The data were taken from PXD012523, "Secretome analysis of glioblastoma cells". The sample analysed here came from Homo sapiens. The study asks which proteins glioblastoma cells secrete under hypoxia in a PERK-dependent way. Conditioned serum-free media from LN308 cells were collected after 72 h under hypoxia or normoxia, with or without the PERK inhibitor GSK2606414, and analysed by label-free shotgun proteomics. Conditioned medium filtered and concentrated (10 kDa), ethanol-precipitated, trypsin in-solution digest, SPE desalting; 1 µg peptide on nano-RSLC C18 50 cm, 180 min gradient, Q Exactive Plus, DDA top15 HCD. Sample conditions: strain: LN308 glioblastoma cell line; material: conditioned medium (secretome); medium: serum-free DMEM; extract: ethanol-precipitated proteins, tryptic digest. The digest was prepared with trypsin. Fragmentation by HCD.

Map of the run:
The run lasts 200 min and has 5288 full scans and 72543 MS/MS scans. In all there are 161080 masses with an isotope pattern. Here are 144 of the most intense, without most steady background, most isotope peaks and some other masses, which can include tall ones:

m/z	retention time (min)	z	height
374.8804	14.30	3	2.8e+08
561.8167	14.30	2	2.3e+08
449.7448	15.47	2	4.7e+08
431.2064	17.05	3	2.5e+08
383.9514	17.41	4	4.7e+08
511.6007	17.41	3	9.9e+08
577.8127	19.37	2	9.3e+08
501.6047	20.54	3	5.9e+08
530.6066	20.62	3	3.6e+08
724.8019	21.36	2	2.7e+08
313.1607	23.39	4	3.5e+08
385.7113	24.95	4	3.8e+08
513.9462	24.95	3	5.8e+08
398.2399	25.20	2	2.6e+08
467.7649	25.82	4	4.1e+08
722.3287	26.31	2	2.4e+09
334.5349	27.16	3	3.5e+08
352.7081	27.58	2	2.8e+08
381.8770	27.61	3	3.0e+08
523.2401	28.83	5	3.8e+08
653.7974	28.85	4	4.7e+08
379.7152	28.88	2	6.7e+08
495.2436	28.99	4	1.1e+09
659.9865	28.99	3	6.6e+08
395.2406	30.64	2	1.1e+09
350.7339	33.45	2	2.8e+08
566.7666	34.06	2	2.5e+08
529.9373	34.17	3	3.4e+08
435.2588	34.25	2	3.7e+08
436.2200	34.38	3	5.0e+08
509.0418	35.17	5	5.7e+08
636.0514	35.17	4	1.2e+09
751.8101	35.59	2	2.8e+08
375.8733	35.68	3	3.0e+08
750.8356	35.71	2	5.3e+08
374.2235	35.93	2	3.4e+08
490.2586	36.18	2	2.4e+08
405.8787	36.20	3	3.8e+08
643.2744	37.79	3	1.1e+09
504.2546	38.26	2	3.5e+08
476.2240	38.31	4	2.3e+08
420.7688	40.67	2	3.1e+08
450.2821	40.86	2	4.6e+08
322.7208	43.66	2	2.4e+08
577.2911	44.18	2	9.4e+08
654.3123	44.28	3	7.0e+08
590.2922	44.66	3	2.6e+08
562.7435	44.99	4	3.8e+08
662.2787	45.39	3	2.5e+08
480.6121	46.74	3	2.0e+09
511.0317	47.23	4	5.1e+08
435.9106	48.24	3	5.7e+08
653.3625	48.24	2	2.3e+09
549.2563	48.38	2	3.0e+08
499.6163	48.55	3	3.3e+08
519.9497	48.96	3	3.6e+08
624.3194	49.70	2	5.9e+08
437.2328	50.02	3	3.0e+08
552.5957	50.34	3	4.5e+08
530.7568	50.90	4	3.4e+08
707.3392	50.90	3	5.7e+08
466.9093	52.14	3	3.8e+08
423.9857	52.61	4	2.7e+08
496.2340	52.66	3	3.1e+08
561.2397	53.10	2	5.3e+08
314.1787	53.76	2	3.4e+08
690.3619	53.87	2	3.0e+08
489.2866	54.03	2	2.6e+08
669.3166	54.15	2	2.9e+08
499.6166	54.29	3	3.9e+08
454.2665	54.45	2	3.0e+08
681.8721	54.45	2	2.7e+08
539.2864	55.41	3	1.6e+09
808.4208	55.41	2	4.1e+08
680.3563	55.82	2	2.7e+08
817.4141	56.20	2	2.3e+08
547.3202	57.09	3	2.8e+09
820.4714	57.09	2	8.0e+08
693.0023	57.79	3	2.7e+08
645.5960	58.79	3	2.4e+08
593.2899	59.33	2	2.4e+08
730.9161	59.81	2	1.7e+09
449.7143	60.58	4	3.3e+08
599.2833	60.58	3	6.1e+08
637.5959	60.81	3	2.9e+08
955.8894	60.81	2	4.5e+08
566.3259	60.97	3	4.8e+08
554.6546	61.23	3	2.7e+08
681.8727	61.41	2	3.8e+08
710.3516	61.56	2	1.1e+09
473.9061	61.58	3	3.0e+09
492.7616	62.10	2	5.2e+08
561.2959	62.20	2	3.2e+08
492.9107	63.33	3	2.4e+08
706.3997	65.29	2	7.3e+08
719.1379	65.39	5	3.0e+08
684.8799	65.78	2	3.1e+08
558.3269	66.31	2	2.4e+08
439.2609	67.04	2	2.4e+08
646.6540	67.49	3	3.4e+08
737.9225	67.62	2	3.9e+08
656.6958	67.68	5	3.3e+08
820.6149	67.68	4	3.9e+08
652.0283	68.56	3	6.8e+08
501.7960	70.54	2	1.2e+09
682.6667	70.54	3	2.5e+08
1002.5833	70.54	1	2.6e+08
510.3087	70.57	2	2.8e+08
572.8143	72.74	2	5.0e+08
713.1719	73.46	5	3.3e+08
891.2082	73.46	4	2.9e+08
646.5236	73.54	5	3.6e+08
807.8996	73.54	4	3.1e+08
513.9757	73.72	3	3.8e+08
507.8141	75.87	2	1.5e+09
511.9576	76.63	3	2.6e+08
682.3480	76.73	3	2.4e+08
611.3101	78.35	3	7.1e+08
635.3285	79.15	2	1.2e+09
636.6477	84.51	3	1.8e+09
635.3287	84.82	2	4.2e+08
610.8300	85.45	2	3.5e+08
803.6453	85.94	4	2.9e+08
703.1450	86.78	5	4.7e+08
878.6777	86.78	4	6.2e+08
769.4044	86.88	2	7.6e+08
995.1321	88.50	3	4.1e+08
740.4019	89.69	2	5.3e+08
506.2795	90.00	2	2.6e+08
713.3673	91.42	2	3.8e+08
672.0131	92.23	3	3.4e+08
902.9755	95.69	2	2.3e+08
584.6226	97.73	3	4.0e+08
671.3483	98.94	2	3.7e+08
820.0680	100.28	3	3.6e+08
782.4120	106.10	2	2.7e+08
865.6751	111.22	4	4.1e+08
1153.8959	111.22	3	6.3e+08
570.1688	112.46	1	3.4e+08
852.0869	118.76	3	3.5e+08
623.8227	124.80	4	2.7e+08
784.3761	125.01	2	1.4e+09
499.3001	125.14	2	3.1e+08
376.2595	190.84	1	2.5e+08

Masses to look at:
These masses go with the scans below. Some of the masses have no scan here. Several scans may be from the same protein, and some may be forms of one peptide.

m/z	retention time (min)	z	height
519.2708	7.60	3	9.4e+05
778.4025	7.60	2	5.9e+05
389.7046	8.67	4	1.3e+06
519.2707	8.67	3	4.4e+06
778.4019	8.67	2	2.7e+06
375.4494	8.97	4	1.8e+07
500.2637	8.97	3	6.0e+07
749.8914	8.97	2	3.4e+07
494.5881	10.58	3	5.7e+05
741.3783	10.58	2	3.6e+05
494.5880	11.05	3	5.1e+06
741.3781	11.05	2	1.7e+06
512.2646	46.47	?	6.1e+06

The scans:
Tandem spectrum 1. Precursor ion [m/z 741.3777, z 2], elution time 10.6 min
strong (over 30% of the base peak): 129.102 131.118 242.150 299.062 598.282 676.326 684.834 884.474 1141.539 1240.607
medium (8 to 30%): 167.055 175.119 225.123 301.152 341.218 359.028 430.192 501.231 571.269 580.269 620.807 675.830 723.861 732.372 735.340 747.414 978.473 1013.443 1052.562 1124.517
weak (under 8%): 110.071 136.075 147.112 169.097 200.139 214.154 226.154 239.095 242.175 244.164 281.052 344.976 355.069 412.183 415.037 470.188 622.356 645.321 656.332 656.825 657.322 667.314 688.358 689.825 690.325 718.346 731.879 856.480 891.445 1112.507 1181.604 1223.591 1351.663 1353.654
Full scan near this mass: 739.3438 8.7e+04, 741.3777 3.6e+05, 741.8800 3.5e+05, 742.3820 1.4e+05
Peak labels:
ion	m/z
y_1 +K	147.112
y_3 +N(-17.03)G	301.152
y_4 +E	430.192
y_5 +A	501.231
y_6 +P	598.282
y_7 +H	735.340
y_8 +R	891.445
y_9 +S	978.473
y_10 +Y	1141.539
y_10++	571.269
y_11 +V	1240.607
y_11++	620.807
y_12++ +Q	684.834
b_2 +IQ	242.150
b_3 +V	341.218
b_6 +YSR	747.414
b_7 +H	884.474
b_9 +PA	1052.562
b_10 +E	1181.604
y_1-H2O	129.102
y_4-H2O	412.183
y_6-H2O	580.269
y_10-NH3	1124.517
y_12-H2O++	675.830
y_12-NH3++	676.326
b_2-NH3	225.123
a_2	214.154
a_7	856.480
precursor-H2O++	732.372
internal PA	169.097
immonium H	110.071
immonium Y	136.075
Suggested sequence: IQVYSRHPAEN(-17.03)GK (70%); something else (30%)
Protein: Beta-2-microglobulin (B2M, P61769), if the peptide is right

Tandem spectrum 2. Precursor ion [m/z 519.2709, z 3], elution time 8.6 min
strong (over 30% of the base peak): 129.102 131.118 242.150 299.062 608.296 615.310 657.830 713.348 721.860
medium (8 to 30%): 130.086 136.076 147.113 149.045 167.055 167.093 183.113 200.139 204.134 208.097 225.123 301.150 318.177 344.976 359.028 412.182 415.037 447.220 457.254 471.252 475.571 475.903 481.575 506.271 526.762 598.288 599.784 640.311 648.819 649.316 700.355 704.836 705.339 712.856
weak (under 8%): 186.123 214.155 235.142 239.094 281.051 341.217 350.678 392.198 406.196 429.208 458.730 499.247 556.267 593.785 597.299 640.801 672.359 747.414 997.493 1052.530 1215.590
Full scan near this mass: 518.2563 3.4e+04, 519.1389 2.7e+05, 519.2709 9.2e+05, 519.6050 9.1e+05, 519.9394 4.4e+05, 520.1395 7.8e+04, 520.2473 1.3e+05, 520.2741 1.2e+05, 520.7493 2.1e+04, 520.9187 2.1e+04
Peak labels:
ion	m/z
y_1 +K	147.113
y_2 +G	204.134
y_3 +N	318.177
y_4 +E	447.220
y_6 +PA	615.310
y_9 +SRH(+57.02)	1052.530
y_9++	526.762
y_10 +Y	1215.590
y_10++	608.296
y_11++ +V	657.830
y_12++ +Q	721.860
y_12+++	481.575
b_2 +IQ	242.150
b_3 +V	341.217
b_6 +YSR	747.414
b_7++ +H(+57.02)	471.252
y_1-H2O	129.102
y_1-NH3	130.086
y_2-H2O	186.123
y_3-NH3	301.150
y_4-H2O	429.208
y_6-H2O	597.299
y_6-NH3	598.288
y_10-NH3++	599.784
y_11-H2O++	648.819
y_11-NH3++	649.316
y_12-H2O++	712.856
y_12-NH3++	713.348
b_2-NH3	225.123
a_2	214.155
internal PAEN	412.182
internal VYSR	506.271
immonium Y	136.076
Suggested sequence: IQVYSRH(+57.02)PAENGK (90%)
Protein: Beta-2-microglobulin (B2M, P61769)

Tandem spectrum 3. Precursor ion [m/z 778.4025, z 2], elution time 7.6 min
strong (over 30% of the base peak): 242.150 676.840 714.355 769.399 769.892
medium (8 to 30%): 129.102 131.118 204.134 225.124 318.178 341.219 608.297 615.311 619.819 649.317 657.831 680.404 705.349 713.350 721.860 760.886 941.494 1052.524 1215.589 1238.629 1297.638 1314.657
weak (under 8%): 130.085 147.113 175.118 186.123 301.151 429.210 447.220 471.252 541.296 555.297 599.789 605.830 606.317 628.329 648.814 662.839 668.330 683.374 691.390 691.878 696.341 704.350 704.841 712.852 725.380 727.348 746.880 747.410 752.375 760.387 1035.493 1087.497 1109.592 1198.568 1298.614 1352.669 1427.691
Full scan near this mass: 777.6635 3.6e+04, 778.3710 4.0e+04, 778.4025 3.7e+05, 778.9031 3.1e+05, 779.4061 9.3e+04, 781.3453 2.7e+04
The same neutral mass as scan 2, in a different charge state. Shared peaks include that scan's y_3, y_4, y_6, y_9, y_10, y_10++, y_11++ and y_12++.
Peak labels:
ion	m/z
y_1 +K	147.113
y_2 +G	204.134
y_3 +N	318.178
y_4 +E	447.220
y_6 +PA	615.311
y_9 +SRH(+57.02)	1052.524
y_10 +Y	1215.589
y_10++	608.297
y_11 +V	1314.657
y_11++	657.831
y_12++ +Q	721.860
b_2 +IQ	242.150
b_3 +V	341.219
b_6 +YSR	747.410
b_7 +H(+57.02)	941.494
b_7++	471.252
b_9 +PA	1109.592
b_9++	555.297
b_10 +E	1238.629
b_10++	619.819
b_11 +N	1352.669
b_11++	676.840
b_12++ +G	705.349
y_1-H2O	129.102
y_1-NH3	130.085
y_2-H2O	186.123
y_3-NH3	301.151
y_4-H2O	429.210
y_9-NH3	1035.493
y_10-NH3	1198.568
y_10-NH3++	599.789
y_11-NH3	1297.638
y_11-NH3++	649.317
y_12-H2O++	712.852
y_12-NH3++	713.350
b_2-NH3	225.124
b_11-NH3++	668.330
b_12-H2O++	696.341
precursor-H2O++	769.399
precursor-NH3++	769.892
Suggested sequence: IQVYSRH(+57.02)PAENGK (70%); something else (30%)
Protein: Beta-2-microglobulin (B2M, P61769), if the peptide is right

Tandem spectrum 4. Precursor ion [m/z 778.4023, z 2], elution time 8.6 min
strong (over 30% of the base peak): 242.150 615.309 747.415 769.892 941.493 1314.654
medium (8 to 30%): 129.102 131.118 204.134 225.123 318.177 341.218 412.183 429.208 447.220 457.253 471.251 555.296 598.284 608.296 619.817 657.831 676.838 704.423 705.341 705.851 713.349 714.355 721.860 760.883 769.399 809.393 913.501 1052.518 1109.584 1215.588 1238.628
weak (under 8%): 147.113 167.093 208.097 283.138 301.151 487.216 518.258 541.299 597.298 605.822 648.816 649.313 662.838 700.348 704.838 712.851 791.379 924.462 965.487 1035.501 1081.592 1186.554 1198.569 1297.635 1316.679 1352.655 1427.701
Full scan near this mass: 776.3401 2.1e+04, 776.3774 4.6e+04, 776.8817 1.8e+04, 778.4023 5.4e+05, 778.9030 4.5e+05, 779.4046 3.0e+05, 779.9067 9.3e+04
Same neutral mass as scan 2, at another charge and at about the same time. Shared peaks include scan 2's y_3, y_4, y_6, y_9, y_10, y_10++, y_11++ and y_12++.
Peak labels:
ion	m/z
y_1 +K	147.113
y_2 +G	204.134
y_3 +N	318.177
y_4 +E	447.220
y_5 +A	518.258
y_6 +P	615.309
y_7 +H(+57.02)	809.393
y_8 +R	965.487
y_9 +S	1052.518
y_10 +Y	1215.588
y_10++	608.296
y_11 +V	1314.654
y_11++	657.831
y_12++ +Q	721.860
b_2 +IQ	242.150
b_3 +V	341.218
b_6 +YSR	747.415
b_7 +H(+57.02)	941.493
b_7++	471.251
b_9 +PA	1109.584
b_9++	555.296
b_10 +E	1238.628
b_10++	619.817
b_11++ +N	676.838
y_1-H2O	129.102
y_3-NH3	301.151
y_4-H2O	429.208
y_6-H2O	597.298
y_6-NH3	598.284
y_7-H2O	791.379
y_9-NH3	1035.501
y_10-NH3	1198.569
y_11-NH3	1297.635
y_11-NH3++	649.313
y_12-H2O++	712.851
y_12-NH3++	713.349
b_2-NH3	225.123
b_7-NH3	924.462
a_7	913.501
a_9	1081.592
precursor-H2O++	769.399
precursor-NH3++	769.892
internal PAEN	412.183
Suggested sequence: IQVYSRH(+57.02)PAENGK (90%)
Protein: Beta-2-microglobulin (B2M, P61769)

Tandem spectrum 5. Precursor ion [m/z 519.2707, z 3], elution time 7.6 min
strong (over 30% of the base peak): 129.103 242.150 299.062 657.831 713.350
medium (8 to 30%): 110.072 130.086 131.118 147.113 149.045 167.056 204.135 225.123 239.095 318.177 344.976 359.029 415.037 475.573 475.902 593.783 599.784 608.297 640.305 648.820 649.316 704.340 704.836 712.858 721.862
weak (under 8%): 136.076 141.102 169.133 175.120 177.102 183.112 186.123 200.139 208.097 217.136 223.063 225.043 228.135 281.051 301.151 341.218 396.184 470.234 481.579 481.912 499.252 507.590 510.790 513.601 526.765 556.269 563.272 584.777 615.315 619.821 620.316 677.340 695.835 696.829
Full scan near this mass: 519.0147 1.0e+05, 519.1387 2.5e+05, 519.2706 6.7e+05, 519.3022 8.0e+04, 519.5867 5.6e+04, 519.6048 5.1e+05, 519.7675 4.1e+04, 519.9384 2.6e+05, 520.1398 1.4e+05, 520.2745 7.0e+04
The same neutral mass as scan 4, at another charge. The peaks in common include that scan's b_10++, y_1, y_2, y_3, y_6, y_10++, y_11++ and y_12++.
Peak labels:
ion	m/z
y_1 +K	147.113
y_2 +G	204.135
y_3 +N	318.177
y_6 +PAE	615.315
y_9++ +SRH(+57.02)	526.765
y_10++ +Y	608.297
y_11++ +V	657.831
y_12++ +Q	721.862
y_12+++	481.579
b_2 +IQ	242.150
b_3 +V	341.218
b_10++	619.821
y_1-H2O	129.103
y_1-NH3	130.086
y_2-H2O	186.123
y_3-NH3	301.151
y_10-NH3++	599.784
y_11-H2O++	648.820
y_11-NH3++	649.316
y_12-H2O++	712.858
y_12-NH3++	713.350
b_2-NH3	225.123
internal QV-CO	200.139
internal QV	228.135
immonium H	110.072
immonium Y	136.076
y_12+++ iso1	481.912
Suggested sequence: IQVYSRH(+57.02)PAENGK (70%); something else (30%)
Protein: Beta-2-microglobulin (B2M, P61769), if the peptide is right

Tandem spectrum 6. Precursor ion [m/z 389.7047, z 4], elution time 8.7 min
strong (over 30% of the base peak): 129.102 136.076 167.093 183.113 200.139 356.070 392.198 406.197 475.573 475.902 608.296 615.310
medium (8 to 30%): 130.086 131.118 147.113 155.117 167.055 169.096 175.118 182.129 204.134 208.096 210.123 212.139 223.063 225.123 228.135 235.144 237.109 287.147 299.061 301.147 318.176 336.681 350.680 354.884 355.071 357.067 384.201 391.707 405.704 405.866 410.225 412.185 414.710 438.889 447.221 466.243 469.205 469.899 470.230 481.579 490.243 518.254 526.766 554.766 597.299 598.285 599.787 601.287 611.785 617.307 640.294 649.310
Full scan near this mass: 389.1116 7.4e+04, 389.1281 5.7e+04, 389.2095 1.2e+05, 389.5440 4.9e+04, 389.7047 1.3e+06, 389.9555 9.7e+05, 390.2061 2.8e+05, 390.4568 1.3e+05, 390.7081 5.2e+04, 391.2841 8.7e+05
Same neutral mass as scan 4, in a different charge state and at about the same time. Recurring here: that scan's y_1, y_2, y_3, y_4, y_5, y_6 and y_10++.
Peak labels:
ion	m/z
y_1 +K	147.113
y_2 +G	204.134
y_3 +N	318.176
y_4 +E	447.221
y_5 +A	518.254
y_6 +P	615.310
y_9++ +SRH(+57.02)	526.766
y_10++ +Y	608.296
y_10+++	405.866
y_11+++ +V	438.889
y_12+++ +Q	481.579
y_1-H2O	129.102
y_1-NH3	130.086
y_3-NH3	301.147
y_6-H2O	597.299
y_6-NH3	598.285
y_10-NH3++	599.787
y_11-NH3++	649.310
b_2-NH3	225.123
internal PAEN	412.185
internal PAENG	469.205
internal YSRH(+57.02)	601.287
immonium Y	136.076
Suggested sequence: IQVYSRH(+57.02)PAENGK (70%); something else (30%)
Protein: Beta-2-microglobulin (B2M, P61769), if the peptide is right

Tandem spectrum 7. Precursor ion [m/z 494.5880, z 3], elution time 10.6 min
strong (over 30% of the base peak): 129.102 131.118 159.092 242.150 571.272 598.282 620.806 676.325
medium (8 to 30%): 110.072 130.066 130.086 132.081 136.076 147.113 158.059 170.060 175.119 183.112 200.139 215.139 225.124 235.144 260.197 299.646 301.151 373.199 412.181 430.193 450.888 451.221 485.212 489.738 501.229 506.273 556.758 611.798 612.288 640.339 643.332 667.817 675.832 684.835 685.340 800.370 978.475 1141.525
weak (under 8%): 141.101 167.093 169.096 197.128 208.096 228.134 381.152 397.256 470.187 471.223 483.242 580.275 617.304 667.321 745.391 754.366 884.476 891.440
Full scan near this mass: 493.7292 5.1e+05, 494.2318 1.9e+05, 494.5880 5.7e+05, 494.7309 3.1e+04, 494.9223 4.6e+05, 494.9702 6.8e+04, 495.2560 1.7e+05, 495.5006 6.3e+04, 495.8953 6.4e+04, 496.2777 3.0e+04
Compared with scan 4, the neutral mass is about 74.05 Da lighter. Recurring here: scan 4's b_2 and y_1. Moved by the same mass, divided by the ion's charge: scan 4's y_8 to 891.440, y_9 to 978.475, y_10++ to 571.272, y_11++ to 620.806, y_12++ to 684.835.
Peak labels:
ion	m/z
y_1 +K	147.113
y_3 +N(-17.03)G	301.151
y_4 +E	430.193
y_5 +A	501.229
y_6 +P	598.282
y_6++	299.646
y_8 +RH	891.440
y_9 +S	978.475
y_9++	489.738
y_10++ +Y	571.272
y_11++ +V	620.806
y_12++ +Q	684.835
b_2 +IQ	242.150
b_7	884.476
y_1-H2O	129.102
y_1-NH3	130.086
y_4-H2O	412.181
y_6-H2O	580.275
y_11-H2O++	611.798
y_11-NH3++	612.288
y_12-H2O++	675.832
y_12-NH3++	676.325
b_2-NH3	225.124
internal PA-CO	141.101
internal PA	169.096
internal QV-CO	200.139
internal QV	228.134
internal VYSR	506.273
immonium H	110.072
immonium Y	136.076
y_12++ iso1	685.340
Suggested sequence: IQVYSRHPAEN(-17.03)GK (65%); something else (35%)
Protein: Beta-2-microglobulin (B2M, P61769), if the peptide is right

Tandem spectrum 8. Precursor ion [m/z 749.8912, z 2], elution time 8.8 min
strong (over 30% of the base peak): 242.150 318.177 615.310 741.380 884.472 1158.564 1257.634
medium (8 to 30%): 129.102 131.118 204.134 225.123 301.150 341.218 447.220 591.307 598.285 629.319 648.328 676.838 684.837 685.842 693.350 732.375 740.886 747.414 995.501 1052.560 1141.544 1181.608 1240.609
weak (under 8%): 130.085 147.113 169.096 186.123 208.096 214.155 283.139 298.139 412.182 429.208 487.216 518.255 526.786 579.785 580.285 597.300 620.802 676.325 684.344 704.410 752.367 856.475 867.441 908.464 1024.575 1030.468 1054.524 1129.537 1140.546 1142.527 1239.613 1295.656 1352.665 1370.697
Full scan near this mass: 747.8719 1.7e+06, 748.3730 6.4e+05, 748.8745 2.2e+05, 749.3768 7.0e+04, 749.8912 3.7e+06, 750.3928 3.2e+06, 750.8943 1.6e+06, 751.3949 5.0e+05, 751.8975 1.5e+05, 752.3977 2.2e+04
Against scan 4, the neutral mass is about 57.02 Da lighter. Recurring here: that scan's b_3, b_6, y_1, y_2, y_3, y_4, y_5 and y_6. Shifted by that mass, divided by the ion's charge: scan 4's b_7 to 884.472, b_9 to 1052.560, b_9++ to 526.786, b_10 to 1181.608, b_11++ to 648.328.
Peak labels:
ion	m/z
y_1 +K	147.113
y_2 +G	204.134
y_3 +N	318.177
y_4 +E	447.220
y_5 +A	518.255
y_6 +P	615.310
y_7 +H	752.367
y_8 +R	908.464
y_9 +S	995.501
y_10 +Y	1158.564
y_10++	579.785
y_11 +V	1257.634
y_11++	629.319
y_12++ +Q	693.350
b_2 +IQ	242.150
b_3 +V	341.218
b_6 +YSR	747.414
b_7 +H	884.472
b_9 +PA	1052.560
b_9++	526.786
b_10 +E	1181.608
b_11 +N	1295.656
b_11++	648.328
b_12 +G	1352.665
b_12++	676.838
y_1-H2O	129.102
y_1-NH3	130.085
y_2-H2O	186.123
y_3-NH3	301.150
y_4-H2O	429.208
y_6-H2O	597.300
y_6-NH3	598.285
y_10-H2O	1140.546
y_10-NH3	1141.544
y_11-H2O	1239.613
y_11-NH3	1240.609
y_11-NH3++	620.802
y_12-H2O++	684.344
y_12-NH3++	684.837
b_2-NH3	225.123
b_7-NH3	867.441
a_2	214.155
a_7	856.475
precursor-H2O++	740.886
precursor-NH3++	741.380
internal PA	169.096
internal PAE	298.139
internal PAEN	412.182
y_10++ iso1	580.285
Suggested sequence: IQVYSRHPAENGK (99%)
Protein: Beta-2-microglobulin (B2M, P61769)

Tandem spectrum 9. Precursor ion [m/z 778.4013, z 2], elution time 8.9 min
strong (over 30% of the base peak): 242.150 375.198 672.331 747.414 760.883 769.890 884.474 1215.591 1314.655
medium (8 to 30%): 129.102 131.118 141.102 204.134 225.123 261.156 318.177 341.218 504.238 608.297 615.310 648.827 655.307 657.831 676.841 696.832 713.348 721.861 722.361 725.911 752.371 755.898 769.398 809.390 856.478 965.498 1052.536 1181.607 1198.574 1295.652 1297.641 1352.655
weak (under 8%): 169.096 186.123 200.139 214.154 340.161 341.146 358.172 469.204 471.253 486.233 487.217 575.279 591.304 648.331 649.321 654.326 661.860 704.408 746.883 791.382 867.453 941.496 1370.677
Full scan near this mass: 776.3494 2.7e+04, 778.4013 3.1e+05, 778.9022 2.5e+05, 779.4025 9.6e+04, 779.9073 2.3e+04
Peak labels: none
Suggested sequence: unassigned

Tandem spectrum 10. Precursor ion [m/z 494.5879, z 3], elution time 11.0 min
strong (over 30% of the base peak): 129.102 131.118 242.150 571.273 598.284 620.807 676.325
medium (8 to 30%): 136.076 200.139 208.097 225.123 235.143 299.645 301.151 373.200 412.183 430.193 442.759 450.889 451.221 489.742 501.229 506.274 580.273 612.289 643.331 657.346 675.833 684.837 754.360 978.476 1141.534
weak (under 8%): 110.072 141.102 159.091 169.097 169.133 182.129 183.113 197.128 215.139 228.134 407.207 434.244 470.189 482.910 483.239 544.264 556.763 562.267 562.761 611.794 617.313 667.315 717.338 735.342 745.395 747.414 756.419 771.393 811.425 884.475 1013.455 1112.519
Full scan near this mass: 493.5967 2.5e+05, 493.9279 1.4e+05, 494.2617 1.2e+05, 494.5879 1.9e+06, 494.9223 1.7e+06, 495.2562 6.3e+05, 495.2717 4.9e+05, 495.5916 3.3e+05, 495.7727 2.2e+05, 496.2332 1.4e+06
Against scan 8, the neutral mass is about 17.03 Da lighter. Recurring here: that scan's b_2, b_6 and b_7. Moved by the same mass: that scan's y_3 to 301.151, y_4 to 430.193, y_5 to 501.229, y_6 to 598.284, y_7 to 735.342.
Peak labels:
ion	m/z
y_3 +N(-17.03)GK	301.151
y_4 +E	430.193
y_5 +A	501.229
y_6 +P	598.284
y_6++	299.645
y_7 +H	735.342
y_9 +SR	978.476
y_9++	489.742
y_10 +Y	1141.534
y_10++	571.273
y_11++ +V	620.807
y_12++ +Q	684.837
b_2 +IQ	242.150
b_6	747.414
b_7 +H	884.475
y_1-H2O	129.102
y_4-H2O	412.183
y_6-H2O	580.273
y_7-H2O	717.338
y_10-H2O++	562.267
y_10-NH3++	562.761
y_11-NH3++	612.289
y_12-H2O++	675.833
y_12-NH3++	676.325
b_2-NH3	225.123
internal PA-CO	141.102
internal PA	169.097
internal QV-CO	200.139
internal QV	228.134
internal YSR	407.207
internal VYSR	506.274
internal YSRH	544.264
immonium H	110.072
immonium Y	136.076
Suggested sequence: IQVYSRHPAEN(-17.03)GK (65%); something else (35%)
Protein: Beta-2-microglobulin (B2M, P61769), if the peptide is right

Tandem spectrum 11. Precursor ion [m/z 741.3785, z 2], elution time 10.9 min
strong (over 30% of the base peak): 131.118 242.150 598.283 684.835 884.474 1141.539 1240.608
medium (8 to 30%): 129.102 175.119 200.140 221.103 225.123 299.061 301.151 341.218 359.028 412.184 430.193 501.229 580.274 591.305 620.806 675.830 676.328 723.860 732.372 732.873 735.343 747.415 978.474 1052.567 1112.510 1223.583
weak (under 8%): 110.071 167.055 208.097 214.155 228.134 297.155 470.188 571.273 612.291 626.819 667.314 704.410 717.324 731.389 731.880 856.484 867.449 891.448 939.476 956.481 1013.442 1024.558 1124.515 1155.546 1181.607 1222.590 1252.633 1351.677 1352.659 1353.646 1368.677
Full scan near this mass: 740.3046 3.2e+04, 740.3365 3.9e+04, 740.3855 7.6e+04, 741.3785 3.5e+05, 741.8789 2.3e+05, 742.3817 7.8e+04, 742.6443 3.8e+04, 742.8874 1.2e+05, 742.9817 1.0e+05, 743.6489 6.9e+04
Compared with scan 8, the neutral mass is about 17.03 Da lighter. The peaks in common include scan 8's b_2, b_3, b_6, b_7, b_9 and b_10. Shifted by that mass: that scan's y_3 to 301.151, y_4 to 430.193, y_5 to 501.229, y_6 to 598.283, y_7 to 735.343.
Peak labels:
ion	m/z
y_3 +N(-17.03)GK	301.151
y_4 +E	430.193
y_5 +A	501.229
y_6 +P	598.283
y_7 +H	735.343
y_8 +R	891.448
y_9 +S	978.474
y_10 +Y	1141.539
y_10++	571.273
y_11 +V	1240.608
y_11++	620.806
y_12 +Q	1368.677
y_12++	684.835
b_2 +IQ	242.150
b_3 +V	341.218
b_6 +YSR	747.415
b_7 +H	884.474
b_9 +PA	1052.567
b_10 +E	1181.607
y_1-H2O	129.102
y_4-H2O	412.184
y_6-H2O	580.274
y_10-NH3	1124.515
y_11-H2O	1222.590
y_11-NH3	1223.583
y_11-NH3++	612.291
y_12-H2O++	675.830
y_12-NH3++	676.328
b_2-NH3	225.123
b_7-NH3	867.449
a_2	214.155
a_7	856.484
precursor-H2O++	732.372
precursor-NH3++	732.873
internal QV-CO	200.140
internal QV	228.134
immonium H	110.071
Suggested sequence: IQVYSRHPAEN(-17.03)GK (75%); something else (25%)
Protein: Beta-2-microglobulin (B2M, P61769), if the peptide is right

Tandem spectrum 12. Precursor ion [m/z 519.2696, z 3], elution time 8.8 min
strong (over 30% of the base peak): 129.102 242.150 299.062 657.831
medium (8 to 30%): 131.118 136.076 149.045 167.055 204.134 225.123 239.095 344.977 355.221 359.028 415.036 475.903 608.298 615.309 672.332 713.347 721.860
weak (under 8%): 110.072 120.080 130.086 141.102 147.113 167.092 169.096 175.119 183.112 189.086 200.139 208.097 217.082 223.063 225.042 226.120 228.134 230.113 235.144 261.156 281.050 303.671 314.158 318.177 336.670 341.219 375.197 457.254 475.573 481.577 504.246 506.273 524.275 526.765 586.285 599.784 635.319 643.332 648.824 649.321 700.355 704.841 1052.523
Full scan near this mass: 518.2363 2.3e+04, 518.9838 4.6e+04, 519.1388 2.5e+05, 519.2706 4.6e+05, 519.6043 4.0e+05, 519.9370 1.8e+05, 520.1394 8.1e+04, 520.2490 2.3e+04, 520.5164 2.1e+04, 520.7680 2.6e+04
The same neutral mass as scan 4, in a different charge state and at about the same time. A modification may sit on another residue here, which would move the fragments between the two sites. Recurring here: that scan's b_3, y_1, y_2, y_3, y_9, y_10++, y_11++ and y_12++.
Peak labels:
ion	m/z
y_1 +K	147.113
y_2 +G	204.134
y_3 +N	318.177
y_4 +E(+57.02)	504.246
y_6 +PA	672.332
y_6++	336.670
y_9 +SRH	1052.523
y_9++	526.765
y_10++ +Y	608.298
y_11++ +V	657.831
y_12++ +Q	721.860
y_12+++	481.577
b_2 +IQ	242.150
b_3 +V	341.219
y_1-H2O	129.102
y_1-NH3	130.086
y_10-NH3++	599.784
y_11-H2O++	648.824
y_11-NH3++	649.321
y_12-NH3++	713.347
b_2-NH3	225.123
internal VYSR	506.273
immonium H	110.072
immonium Y	136.076
Suggested sequence: IQVYSRHPAE(+57.02)NGK (50%); IQVYSRH(+57.02)PAENGK (20%); something else (30%)
Protein: Beta-2-microglobulin (B2M, P61769), if the peptide is right

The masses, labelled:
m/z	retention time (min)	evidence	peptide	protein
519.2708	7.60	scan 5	IQVYSRH(+57.02)PAENGK (uncertain)	B2M, if the peptide is right
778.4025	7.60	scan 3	IQVYSRH(+57.02)PAENGK (uncertain)	B2M, if the peptide is right
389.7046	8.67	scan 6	IQVYSRH(+57.02)PAENGK (uncertain)	B2M, if the peptide is right
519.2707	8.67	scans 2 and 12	IQVYSRH(+57.02)PAENGK	B2M
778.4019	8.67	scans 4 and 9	IQVYSRH(+57.02)PAENGK	B2M
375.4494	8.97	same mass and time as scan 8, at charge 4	IQVYSRHPAENGK	B2M
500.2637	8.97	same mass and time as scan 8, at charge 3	IQVYSRHPAENGK	B2M
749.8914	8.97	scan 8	IQVYSRHPAENGK	B2M
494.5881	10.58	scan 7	IQVYSRHPAEN(-17.03)GK (uncertain)	B2M, if the peptide is right
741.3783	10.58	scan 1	IQVYSRHPAEN(-17.03)GK (uncertain)	B2M, if the peptide is right
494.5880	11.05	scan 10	IQVYSRHPAEN(-17.03)GK (uncertain)	B2M, if the peptide is right
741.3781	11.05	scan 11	IQVYSRHPAEN(-17.03)GK (uncertain)	B2M, if the peptide is right
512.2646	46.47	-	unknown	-